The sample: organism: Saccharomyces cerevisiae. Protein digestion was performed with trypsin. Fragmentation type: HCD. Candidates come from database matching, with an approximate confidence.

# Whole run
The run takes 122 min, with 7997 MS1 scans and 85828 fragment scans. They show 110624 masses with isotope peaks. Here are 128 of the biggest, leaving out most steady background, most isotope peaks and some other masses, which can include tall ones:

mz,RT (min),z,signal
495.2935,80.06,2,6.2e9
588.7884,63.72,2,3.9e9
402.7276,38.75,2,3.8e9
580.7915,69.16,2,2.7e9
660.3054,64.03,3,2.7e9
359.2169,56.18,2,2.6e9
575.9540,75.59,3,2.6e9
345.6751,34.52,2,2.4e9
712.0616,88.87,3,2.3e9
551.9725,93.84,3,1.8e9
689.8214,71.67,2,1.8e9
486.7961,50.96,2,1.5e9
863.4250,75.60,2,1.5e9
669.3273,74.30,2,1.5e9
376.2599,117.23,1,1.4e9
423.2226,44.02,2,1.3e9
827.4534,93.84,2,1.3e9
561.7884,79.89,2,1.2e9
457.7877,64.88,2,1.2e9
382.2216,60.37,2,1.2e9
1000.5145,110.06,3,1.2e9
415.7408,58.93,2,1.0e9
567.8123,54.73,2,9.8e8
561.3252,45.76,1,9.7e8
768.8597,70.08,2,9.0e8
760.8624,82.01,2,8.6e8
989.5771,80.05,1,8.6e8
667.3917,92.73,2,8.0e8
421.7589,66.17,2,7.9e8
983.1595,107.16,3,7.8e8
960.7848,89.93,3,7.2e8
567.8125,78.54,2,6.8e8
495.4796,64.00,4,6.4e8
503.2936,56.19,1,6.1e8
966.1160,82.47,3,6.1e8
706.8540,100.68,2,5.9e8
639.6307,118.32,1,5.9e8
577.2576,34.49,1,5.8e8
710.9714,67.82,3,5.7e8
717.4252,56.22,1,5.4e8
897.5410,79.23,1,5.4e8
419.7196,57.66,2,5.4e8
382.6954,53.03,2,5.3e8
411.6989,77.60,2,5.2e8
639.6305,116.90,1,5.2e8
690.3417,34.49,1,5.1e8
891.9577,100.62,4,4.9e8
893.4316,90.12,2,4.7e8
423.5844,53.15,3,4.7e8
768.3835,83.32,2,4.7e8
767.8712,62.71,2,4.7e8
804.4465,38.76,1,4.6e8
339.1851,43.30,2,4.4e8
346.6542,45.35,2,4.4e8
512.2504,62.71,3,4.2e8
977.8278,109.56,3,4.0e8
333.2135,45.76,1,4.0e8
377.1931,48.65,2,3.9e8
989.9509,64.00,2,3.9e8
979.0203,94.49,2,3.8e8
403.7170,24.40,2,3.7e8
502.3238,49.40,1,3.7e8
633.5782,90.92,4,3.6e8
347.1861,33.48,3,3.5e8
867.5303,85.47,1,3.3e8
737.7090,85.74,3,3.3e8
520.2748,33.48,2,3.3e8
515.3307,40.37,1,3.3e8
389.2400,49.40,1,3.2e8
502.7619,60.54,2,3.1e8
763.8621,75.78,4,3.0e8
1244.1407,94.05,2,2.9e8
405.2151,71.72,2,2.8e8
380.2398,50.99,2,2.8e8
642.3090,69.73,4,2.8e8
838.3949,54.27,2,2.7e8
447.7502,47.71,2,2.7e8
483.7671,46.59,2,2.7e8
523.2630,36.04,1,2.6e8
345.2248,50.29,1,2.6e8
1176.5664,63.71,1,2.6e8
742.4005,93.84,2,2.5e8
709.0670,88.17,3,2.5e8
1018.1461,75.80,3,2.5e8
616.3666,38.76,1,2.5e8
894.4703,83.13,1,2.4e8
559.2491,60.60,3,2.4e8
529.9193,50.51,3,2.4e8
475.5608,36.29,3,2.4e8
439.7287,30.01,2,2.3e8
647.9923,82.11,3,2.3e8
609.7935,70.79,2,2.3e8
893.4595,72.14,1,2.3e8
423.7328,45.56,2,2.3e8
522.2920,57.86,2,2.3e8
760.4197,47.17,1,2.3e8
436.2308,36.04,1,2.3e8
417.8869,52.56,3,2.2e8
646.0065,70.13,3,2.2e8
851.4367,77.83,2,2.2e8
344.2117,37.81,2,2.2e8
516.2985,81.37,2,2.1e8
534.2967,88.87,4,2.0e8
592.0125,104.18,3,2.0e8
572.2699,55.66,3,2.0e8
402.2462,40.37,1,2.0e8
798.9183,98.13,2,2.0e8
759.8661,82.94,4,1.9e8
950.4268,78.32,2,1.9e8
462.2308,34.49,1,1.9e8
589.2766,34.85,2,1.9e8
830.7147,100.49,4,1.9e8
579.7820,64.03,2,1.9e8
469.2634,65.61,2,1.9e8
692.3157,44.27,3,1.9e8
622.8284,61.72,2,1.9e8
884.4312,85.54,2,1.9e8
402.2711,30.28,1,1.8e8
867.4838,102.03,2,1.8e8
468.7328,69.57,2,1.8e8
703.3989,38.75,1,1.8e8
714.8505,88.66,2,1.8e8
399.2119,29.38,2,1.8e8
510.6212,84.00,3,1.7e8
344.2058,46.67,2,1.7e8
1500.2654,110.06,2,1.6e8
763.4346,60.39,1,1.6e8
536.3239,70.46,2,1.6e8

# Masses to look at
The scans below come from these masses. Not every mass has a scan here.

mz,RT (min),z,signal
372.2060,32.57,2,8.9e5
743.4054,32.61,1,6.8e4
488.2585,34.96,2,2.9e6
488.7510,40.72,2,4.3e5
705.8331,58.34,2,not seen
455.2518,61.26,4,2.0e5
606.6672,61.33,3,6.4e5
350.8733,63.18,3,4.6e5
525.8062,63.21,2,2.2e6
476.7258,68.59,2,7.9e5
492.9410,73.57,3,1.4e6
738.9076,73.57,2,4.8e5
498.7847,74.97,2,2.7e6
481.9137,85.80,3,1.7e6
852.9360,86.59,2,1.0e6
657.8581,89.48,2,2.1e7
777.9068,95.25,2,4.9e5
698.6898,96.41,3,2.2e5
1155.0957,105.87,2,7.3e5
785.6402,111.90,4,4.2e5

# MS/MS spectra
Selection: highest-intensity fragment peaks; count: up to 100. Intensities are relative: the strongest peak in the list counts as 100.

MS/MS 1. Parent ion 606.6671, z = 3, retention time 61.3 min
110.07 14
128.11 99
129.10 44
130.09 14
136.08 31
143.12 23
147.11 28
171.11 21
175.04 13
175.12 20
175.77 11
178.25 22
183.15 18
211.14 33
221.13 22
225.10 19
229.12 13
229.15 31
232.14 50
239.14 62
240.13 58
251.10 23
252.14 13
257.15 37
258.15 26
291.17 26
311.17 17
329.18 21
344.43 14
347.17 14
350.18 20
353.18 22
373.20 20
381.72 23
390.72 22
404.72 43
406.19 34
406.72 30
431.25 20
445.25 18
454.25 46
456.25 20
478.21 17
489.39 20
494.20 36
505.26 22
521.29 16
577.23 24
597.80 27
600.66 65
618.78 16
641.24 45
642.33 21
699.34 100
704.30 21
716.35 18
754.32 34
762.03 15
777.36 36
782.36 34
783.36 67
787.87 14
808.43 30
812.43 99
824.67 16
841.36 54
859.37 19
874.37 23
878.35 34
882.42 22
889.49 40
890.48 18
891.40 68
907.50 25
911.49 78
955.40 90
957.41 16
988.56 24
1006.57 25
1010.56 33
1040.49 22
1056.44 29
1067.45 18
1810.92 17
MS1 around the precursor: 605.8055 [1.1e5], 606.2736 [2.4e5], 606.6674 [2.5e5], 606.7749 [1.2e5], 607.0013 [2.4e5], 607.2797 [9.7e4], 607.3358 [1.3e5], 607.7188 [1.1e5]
Candidate: EKSHINVVVIGHVDSGK
Conf.: 99%
Explained peaks:
mz,ion
110.07,immonium H
129.10,y1-H2O
130.09,y1-NH3
147.11,y1
240.13,b2-H2O
258.15,b2
291.17,y3
350.18,y7²⁺
404.72,b7²⁺
406.19,y4
406.72,y8²⁺
445.25,b8-H2O²⁺
454.25,b8²⁺
456.25,y9²⁺
505.26,y5
600.66,parent-H2O³⁺
642.33,y6
699.34,y7
808.43,b7
812.43,y8
889.49,b8-H2O
890.48,b8-NH3
907.50,b8
911.49,y9
988.56,b9-H2O
1006.57,b9
1010.56,y10

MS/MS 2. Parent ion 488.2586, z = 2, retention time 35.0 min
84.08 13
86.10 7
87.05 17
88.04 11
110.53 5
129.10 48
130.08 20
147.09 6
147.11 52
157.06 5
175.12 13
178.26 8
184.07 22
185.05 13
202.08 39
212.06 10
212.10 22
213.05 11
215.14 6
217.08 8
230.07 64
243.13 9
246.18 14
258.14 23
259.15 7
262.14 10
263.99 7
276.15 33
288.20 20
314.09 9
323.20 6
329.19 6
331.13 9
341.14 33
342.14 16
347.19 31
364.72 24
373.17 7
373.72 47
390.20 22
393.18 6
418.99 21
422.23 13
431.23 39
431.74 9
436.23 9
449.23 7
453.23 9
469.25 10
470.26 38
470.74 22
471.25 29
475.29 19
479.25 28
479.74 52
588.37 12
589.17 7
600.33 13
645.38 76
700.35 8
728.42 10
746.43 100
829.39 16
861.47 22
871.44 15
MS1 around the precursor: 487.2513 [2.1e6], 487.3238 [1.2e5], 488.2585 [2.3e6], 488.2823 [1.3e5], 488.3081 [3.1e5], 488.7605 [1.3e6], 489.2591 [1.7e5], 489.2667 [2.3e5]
Candidate: NDTGLKAEK
Conf.: 99%
Explained peaks:
mz,ion
84.08,immonium K-NH3
86.10,immonium L/I
87.05,a1
88.04,immonium D
129.10,y1-H2O
130.08,y1-NH3
147.11,y1
202.08,a2
212.06,b2-H2O
213.05,b2-NH3
217.08,int DT
230.07,b2
258.14,y2-H2O
276.15,y2
314.09,b3-NH3
323.20,y6²⁺
329.19,y3-H2O
331.13,b3
347.19,y3
364.72,y7-H2O²⁺
373.72,y7²⁺
422.23,y8-H2O²⁺
431.23,y8²⁺
475.29,y4
479.25,parent-H2O²⁺
479.74,parent-NH3²⁺
588.37,y5
645.38,y6
700.35,b7
728.42,y7-H2O
746.43,y7
829.39,b8
861.47,y8

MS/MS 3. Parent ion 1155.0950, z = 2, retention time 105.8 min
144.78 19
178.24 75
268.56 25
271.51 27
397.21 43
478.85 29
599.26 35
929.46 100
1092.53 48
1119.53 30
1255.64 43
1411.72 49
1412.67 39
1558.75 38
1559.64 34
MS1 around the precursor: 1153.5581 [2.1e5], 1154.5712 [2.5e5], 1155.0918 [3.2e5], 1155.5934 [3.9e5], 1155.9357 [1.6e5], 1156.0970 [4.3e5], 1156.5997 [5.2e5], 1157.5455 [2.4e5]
Candidate: GPIELLQFGVYYPNGESNALK
Conf.: 60%
Other possibilities: other 40%
Explained peaks:
mz,ion
397.21,b4
929.46,y9
1092.53,y10
1558.75,y14

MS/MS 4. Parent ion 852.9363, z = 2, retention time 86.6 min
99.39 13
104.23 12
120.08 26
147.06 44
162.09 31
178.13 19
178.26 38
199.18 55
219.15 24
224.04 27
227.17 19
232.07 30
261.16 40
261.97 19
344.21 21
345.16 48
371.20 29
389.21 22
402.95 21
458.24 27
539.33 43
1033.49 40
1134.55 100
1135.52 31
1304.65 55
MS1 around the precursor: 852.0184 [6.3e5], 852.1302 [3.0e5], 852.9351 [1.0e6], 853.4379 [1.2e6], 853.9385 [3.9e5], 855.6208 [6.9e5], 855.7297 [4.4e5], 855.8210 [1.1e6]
Candidate: LIC[+71.0371]GITC[+71.0371]DELLQNK
Conf.: 90%
Explained peaks:
mz,ion
199.18,a2
227.17,b2
232.07,int C[+71.0371]G
261.16,y2
371.20,y3-H2O
389.21,y3
458.24,b4
1033.49,y8
1134.55,y9
1304.65,y11

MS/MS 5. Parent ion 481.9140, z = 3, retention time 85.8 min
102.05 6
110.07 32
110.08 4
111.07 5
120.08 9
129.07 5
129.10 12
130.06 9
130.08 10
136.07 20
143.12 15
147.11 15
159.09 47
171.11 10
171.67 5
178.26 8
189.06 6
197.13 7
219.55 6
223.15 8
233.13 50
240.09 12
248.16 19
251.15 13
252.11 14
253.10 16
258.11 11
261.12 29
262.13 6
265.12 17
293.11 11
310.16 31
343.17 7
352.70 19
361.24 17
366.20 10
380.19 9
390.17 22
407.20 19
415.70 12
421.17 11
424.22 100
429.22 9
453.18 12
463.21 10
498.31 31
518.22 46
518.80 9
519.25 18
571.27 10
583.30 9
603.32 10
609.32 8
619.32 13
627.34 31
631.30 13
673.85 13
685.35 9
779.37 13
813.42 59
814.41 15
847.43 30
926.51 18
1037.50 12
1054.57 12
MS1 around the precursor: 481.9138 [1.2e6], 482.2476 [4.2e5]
Candidate: PYEQIWEHLTK
Conf.: 99%
Explained peaks:
mz,ion
110.07,immonium H
111.07,immonium H isotope
129.10,y1-H2O
130.08,y1-NH3
136.07,immonium Y
147.11,y1
159.09,immonium W
223.15,int HL-CO
233.13,a2
248.16,y2
251.15,int HL
258.11,int EQ
261.12,b2
265.12,int YE-CO
293.11,int YE
361.24,y3
380.19,int EHL
390.17,b3
421.17,int YEQ
453.18,int WEH
498.31,y4
518.22,b4
583.30,y9-H2O²⁺
603.32,a5
627.34,y5
631.30,b5
813.42,y6
926.51,y7
1054.57,y8

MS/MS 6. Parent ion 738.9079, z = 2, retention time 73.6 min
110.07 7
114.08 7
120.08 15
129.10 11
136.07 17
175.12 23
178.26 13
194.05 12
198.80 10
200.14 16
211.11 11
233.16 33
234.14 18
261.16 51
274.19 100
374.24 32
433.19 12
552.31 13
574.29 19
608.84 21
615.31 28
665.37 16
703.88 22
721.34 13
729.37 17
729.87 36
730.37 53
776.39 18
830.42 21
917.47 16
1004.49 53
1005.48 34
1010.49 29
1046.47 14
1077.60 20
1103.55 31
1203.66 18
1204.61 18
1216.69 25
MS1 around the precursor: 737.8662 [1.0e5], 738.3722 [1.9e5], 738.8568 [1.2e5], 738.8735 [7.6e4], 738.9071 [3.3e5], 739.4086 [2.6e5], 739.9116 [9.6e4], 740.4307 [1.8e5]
Candidate: FLLVSSSKPEDVR
Conf.: 99%
Explained peaks:
mz,ion
120.08,immonium F
175.12,y1
233.16,a2
261.16,b2
274.19,y2
374.24,b3
608.84,y11²⁺
615.31,y5
665.37,y12²⁺
830.42,y7
917.47,y8
1004.49,y9
1103.55,y10

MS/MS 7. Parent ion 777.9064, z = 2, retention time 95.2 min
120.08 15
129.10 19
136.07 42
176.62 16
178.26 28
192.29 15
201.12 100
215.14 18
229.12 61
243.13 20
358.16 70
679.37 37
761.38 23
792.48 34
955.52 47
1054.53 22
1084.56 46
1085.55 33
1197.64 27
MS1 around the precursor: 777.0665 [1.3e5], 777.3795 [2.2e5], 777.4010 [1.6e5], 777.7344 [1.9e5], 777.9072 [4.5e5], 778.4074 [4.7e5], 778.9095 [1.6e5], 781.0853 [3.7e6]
Candidate: DIEIEYINGYVVK
Conf.: 90%
Explained peaks:
mz,ion
129.10,y1-H2O
136.07,immonium Y
201.12,a2
229.12,b2
243.13,int IE
358.16,b3
679.37,y6
955.52,y8
1084.56,y9
1197.64,y10

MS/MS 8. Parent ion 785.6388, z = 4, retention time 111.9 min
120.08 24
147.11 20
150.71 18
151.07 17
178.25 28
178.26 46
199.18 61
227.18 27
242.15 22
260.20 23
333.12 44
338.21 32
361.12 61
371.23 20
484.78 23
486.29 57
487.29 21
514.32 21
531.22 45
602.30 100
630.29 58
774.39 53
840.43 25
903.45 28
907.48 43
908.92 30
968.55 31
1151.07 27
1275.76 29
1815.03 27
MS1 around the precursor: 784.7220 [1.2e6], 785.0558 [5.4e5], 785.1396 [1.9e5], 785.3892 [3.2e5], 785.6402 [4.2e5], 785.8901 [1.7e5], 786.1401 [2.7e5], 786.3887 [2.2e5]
Candidate: none found

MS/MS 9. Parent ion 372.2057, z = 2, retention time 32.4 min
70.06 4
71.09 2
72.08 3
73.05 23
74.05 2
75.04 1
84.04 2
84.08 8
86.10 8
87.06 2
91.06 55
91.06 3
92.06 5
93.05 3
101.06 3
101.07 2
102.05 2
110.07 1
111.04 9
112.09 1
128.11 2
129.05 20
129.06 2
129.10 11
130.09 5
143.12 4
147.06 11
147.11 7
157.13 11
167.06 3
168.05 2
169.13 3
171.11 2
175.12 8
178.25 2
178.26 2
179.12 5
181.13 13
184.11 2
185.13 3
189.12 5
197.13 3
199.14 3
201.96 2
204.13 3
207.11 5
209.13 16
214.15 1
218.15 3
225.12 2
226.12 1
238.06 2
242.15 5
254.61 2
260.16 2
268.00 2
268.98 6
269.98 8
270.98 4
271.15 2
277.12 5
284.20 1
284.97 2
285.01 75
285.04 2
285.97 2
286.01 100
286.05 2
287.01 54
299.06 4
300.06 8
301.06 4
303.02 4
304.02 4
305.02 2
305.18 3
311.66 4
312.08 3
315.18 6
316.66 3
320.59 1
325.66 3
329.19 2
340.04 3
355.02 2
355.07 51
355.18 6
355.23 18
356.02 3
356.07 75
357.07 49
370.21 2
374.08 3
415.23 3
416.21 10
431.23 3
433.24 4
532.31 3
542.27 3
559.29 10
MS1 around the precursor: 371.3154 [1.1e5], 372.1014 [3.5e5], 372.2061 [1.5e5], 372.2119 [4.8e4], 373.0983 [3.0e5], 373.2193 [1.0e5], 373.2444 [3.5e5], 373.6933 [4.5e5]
Candidate: NPVQTGK
Conf.: 90%
Explained peaks:
mz,ion
70.06,immonium P
72.08,immonium V
84.04,immonium Q-NH3
84.08,immonium K-NH3
87.06,a1
101.07,immonium Q
129.10,y1-H2O
130.09,y1-NH3
147.11,y1
184.11,a2
204.13,y2
305.18,y3
315.18,y6²⁺
415.23,y4-H2O
416.21,y4-NH3
433.24,y4
532.31,y5

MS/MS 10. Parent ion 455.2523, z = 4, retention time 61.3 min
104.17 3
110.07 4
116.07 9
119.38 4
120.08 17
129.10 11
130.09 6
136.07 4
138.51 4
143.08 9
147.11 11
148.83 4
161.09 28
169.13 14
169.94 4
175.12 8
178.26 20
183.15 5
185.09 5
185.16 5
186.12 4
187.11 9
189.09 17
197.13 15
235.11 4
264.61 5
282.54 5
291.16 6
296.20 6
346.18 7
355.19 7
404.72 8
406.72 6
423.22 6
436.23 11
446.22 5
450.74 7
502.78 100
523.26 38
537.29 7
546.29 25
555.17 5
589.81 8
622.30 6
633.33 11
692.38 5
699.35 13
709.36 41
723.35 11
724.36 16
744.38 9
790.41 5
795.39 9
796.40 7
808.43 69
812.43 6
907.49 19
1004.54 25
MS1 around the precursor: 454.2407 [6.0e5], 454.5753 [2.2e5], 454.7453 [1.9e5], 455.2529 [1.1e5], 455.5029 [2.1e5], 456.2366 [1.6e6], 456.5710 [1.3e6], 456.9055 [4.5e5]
Same neutral mass as scan 1, at another charge and at about the same time. Recurring here: scan 1's b7, b7²⁺, b8, y1, y3, y7, y8 and y8²⁺.
Candidate: EKSHINVVVIGHVDSGK
Conf.: 90%
Explained peaks:
mz,ion
110.07,immonium H
129.10,y1-H2O
130.09,y1-NH3
147.11,y1
186.12,y2-H2O
187.11,y2-NH3
291.16,y3
346.18,b6-H2O²⁺
355.19,b6²⁺
404.72,b7²⁺
406.72,y8²⁺
450.74,parent-H2O⁴⁺
699.35,y7
709.36,b6
790.41,b7-H2O
795.39,y8-NH3
808.43,b7
812.43,y8
907.49,b8

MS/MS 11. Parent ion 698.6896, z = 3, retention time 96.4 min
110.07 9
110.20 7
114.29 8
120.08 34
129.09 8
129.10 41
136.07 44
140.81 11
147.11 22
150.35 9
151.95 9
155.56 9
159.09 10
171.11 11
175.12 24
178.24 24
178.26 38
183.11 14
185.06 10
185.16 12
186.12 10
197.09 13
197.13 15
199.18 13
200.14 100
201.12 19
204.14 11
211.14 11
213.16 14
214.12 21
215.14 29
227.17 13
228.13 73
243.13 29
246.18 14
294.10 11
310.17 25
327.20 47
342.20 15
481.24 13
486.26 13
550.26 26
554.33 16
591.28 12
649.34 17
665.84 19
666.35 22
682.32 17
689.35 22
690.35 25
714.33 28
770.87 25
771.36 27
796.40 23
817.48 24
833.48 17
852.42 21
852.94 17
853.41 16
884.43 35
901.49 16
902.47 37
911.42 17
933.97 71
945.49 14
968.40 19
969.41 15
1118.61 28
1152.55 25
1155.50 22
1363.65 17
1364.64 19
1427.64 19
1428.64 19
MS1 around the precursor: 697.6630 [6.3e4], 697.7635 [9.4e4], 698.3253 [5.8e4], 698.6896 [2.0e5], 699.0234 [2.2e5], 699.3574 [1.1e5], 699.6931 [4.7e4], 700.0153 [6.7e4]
Candidate: NLVNLIGSKDEDFVDLM(+15.99)R
Conf.: 99%
Explained peaks:
mz,ion
120.08,immonium F
175.12,y1
200.14,a2
228.13,b2
310.17,b3-NH3
327.20,b3
486.26,y4-CH4SO
550.26,y4
554.33,b5
649.34,y5
682.32,y12-CH4SO²⁺
714.33,y12²⁺
770.87,y13²⁺
796.40,y6
884.43,y15²⁺
911.42,y7
933.97,y16²⁺
1155.50,y9
1363.65,y12-CH4SO
1427.64,y12
1428.64,y12 isotope

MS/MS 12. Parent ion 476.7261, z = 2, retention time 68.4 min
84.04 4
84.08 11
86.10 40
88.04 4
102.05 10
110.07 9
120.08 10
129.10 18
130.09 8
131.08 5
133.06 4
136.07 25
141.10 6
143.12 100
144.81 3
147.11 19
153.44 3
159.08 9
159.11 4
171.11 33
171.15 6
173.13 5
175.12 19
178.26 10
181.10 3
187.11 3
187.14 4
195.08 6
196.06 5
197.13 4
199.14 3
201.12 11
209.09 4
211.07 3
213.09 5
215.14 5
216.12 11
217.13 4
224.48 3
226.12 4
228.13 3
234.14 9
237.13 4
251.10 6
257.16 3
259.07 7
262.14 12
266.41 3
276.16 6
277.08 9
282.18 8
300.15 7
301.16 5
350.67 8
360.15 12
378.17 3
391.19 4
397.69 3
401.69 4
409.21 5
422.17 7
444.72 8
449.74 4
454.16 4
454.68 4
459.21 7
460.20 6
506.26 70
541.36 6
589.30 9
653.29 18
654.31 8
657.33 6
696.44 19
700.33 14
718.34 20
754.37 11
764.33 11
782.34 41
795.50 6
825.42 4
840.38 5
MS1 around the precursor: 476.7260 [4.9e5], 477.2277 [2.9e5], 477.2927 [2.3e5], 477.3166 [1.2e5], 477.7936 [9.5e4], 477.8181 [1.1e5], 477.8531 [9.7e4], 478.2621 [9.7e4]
Candidate: GLEM(+15.99)PFDK
Conf.: 99%
Explained peaks:
mz,ion
84.04,immonium E-H2O
84.08,immonium K-NH3
86.10,immonium L/I
88.04,immonium D
102.05,immonium E
120.08,immonium F
129.10,y1-H2O
130.09,y1-NH3
143.12,a2
147.11,y1
171.11,b2
259.07,int EM(+15.99)-H2O
262.14,y2
277.08,int EM(+15.99)
300.15,b3
360.15,int PFD
409.21,y3
444.72,parent-CH4SO²⁺
506.26,y4
589.30,y5-CH4SO
653.29,y5
718.34,y6-CH4SO
764.33,y6-H2O
782.34,y6

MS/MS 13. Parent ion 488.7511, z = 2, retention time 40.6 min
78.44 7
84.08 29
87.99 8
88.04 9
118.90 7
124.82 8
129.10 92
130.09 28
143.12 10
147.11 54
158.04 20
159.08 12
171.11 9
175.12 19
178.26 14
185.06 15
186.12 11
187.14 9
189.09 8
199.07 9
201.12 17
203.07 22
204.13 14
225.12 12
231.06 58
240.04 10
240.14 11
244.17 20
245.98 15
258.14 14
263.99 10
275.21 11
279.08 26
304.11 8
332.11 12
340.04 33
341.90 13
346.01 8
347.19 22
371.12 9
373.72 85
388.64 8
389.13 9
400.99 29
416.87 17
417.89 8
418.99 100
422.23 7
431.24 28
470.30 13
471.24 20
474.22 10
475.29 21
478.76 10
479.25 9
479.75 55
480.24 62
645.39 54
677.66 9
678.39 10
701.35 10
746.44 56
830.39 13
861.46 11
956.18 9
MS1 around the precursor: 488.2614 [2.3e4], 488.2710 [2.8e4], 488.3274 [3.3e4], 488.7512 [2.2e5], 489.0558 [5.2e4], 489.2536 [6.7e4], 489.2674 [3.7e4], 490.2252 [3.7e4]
Relative to scan 2, this peptide measures about 0.99 Da heavier. The peaks in common include that scan's y1, y3, y4, y6, y7, y7²⁺, y8 and y8²⁺. Shifted by that mass: that scan's b2 to 231.06, b3 to 332.11, b7 to 701.35, b8 to 830.39.
Candidate: N(+0.98)DTGLKAEK
Conf.: 99%
Explained peaks:
mz,ion
84.08,immonium K-NH3
88.04,a1
129.10,y1-H2O
130.09,y1-NH3
143.12,int GL-CO
147.11,y1
159.08,int TG
171.11,int GL
203.07,a2
231.06,b2
258.14,y2-H2O
304.11,a3
332.11,b3
347.19,y3
371.12,b4-H2O
373.72,y7²⁺
389.13,b4
422.23,y8-H2O²⁺
431.24,y8²⁺
475.29,y4
479.75,parent-H2O²⁺
480.24,parent-NH3²⁺
645.39,y6
701.35,b7
746.44,y7
830.39,b8
861.46,y8

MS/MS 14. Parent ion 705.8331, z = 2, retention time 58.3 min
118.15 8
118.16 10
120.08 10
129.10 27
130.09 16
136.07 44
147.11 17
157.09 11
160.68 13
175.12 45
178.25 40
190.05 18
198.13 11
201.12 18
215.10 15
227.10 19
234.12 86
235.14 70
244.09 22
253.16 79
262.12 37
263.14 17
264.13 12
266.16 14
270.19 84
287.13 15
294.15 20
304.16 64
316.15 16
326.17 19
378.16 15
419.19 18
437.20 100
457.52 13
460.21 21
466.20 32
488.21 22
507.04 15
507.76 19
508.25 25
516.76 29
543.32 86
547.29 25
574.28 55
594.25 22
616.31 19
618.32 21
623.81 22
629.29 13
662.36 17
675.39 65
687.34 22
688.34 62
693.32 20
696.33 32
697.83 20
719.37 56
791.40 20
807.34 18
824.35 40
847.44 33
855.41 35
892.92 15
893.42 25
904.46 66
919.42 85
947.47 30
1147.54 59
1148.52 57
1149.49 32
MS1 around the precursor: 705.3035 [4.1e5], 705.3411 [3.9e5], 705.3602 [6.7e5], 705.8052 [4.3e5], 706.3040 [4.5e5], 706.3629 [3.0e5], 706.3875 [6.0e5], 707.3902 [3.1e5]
Candidate: VDTM(+15.99)DITANATNK as its M+1 isotope
Conf.: 90%
Explained peaks:
mz,ion
129.10,y1-H2O
130.09,y1-NH3
147.11,y1
215.10,b2
316.15,b3
547.29,y5
618.32,y6
696.33,parent-H2O²⁺
719.37,y7
947.47,y9
1149.49,b11

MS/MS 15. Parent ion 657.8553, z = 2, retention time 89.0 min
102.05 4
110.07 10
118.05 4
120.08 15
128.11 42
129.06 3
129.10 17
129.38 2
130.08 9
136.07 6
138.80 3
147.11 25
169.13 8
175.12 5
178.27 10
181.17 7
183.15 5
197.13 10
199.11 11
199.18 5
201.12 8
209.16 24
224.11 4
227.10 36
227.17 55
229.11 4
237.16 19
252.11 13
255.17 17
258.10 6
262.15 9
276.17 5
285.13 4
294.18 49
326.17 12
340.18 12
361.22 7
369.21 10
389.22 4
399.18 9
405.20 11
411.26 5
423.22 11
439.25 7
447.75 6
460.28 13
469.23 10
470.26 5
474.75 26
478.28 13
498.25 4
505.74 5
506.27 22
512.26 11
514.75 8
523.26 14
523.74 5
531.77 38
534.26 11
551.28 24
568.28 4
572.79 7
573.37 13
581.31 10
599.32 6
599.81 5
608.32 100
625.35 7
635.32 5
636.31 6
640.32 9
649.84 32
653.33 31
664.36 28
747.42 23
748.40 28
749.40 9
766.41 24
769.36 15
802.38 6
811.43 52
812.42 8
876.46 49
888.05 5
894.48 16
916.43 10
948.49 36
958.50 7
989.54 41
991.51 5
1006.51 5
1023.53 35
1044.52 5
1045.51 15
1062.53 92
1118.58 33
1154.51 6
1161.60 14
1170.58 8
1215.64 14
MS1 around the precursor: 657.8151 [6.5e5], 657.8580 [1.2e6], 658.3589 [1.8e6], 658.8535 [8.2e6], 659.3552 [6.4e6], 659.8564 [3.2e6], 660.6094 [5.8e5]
Candidate: VPEIEC[+71.0371]LVVSR
Conf.: 90%
Explained peaks:
mz,ion
102.05,immonium E
169.13,a2
175.12,y1
197.13,b2
262.15,y2
326.17,b3
340.18,int PEI
361.22,y3
460.28,y4
469.23,int PEIE
551.28,y9-NH3²⁺
573.37,y5
599.32,y10-H2O²⁺
599.81,y10-NH3²⁺
608.32,y10²⁺
747.42,y6
876.46,y7
989.54,y8
1118.58,y9
1215.64,y10

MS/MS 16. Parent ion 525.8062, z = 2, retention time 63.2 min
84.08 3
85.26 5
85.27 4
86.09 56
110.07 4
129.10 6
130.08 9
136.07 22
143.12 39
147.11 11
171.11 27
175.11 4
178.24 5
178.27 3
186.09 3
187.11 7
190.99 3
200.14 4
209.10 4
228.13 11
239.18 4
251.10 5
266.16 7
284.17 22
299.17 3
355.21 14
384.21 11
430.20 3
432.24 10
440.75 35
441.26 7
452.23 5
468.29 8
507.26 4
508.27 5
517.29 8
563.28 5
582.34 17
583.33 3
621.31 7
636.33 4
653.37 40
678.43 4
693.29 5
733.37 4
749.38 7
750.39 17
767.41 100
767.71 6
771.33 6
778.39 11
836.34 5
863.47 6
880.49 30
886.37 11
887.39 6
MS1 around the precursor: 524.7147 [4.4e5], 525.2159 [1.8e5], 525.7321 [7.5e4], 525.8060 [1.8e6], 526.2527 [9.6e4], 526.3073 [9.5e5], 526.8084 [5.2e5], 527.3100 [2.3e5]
Candidate: GLINANLAHK
Conf.: 99%
Explained peaks:
mz,ion
84.08,immonium K-NH3
86.09,immonium L/I
110.07,immonium H
129.10,y1-H2O
130.08,y1-NH3
143.12,a2
147.11,y1
171.11,b2
186.09,int NA
200.14,int IN-CO
209.10,int AH
228.13,int IN
266.16,y2-H2O
284.17,y2
355.21,y3
384.21,y7²⁺
432.24,y8-NH3²⁺
440.75,y8²⁺
468.29,y4
517.29,parent-NH3²⁺
582.34,y5
583.33,b6
653.37,y6
750.39,y7-NH3
767.41,y7
863.47,y8-NH3
880.49,y8

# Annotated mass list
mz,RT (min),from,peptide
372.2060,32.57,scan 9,NPVQTGK
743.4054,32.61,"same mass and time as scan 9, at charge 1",NPVQTGK
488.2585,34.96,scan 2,NDTGLKAEK
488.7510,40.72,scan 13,N(+0.98)DTGLKAEK
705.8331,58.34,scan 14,VDTM(+15.99)DITANATNK as its M+1 isotope
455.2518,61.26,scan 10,EKSHINVVVIGHVDSGK
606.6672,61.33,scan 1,EKSHINVVVIGHVDSGK
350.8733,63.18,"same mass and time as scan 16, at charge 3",GLINANLAHK
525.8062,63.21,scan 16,GLINANLAHK
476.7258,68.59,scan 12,GLEM(+15.99)PFDK
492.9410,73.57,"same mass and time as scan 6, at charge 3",FLLVSSSKPEDVR
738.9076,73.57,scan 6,FLLVSSSKPEDVR
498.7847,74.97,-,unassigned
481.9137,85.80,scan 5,PYEQIWEHLTK
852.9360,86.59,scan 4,LIC[+71.0371]GITC[+71.0371]DELLQNK
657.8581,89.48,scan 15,VPEIEC[+71.0371]LVVSR
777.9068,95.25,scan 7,DIEIEYINGYVVK
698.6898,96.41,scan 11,NLVNLIGSKDEDFVDLM(+15.99)R
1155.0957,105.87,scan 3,GPIELLQFGVYYPNGESNALK (uncertain)
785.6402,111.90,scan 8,unassigned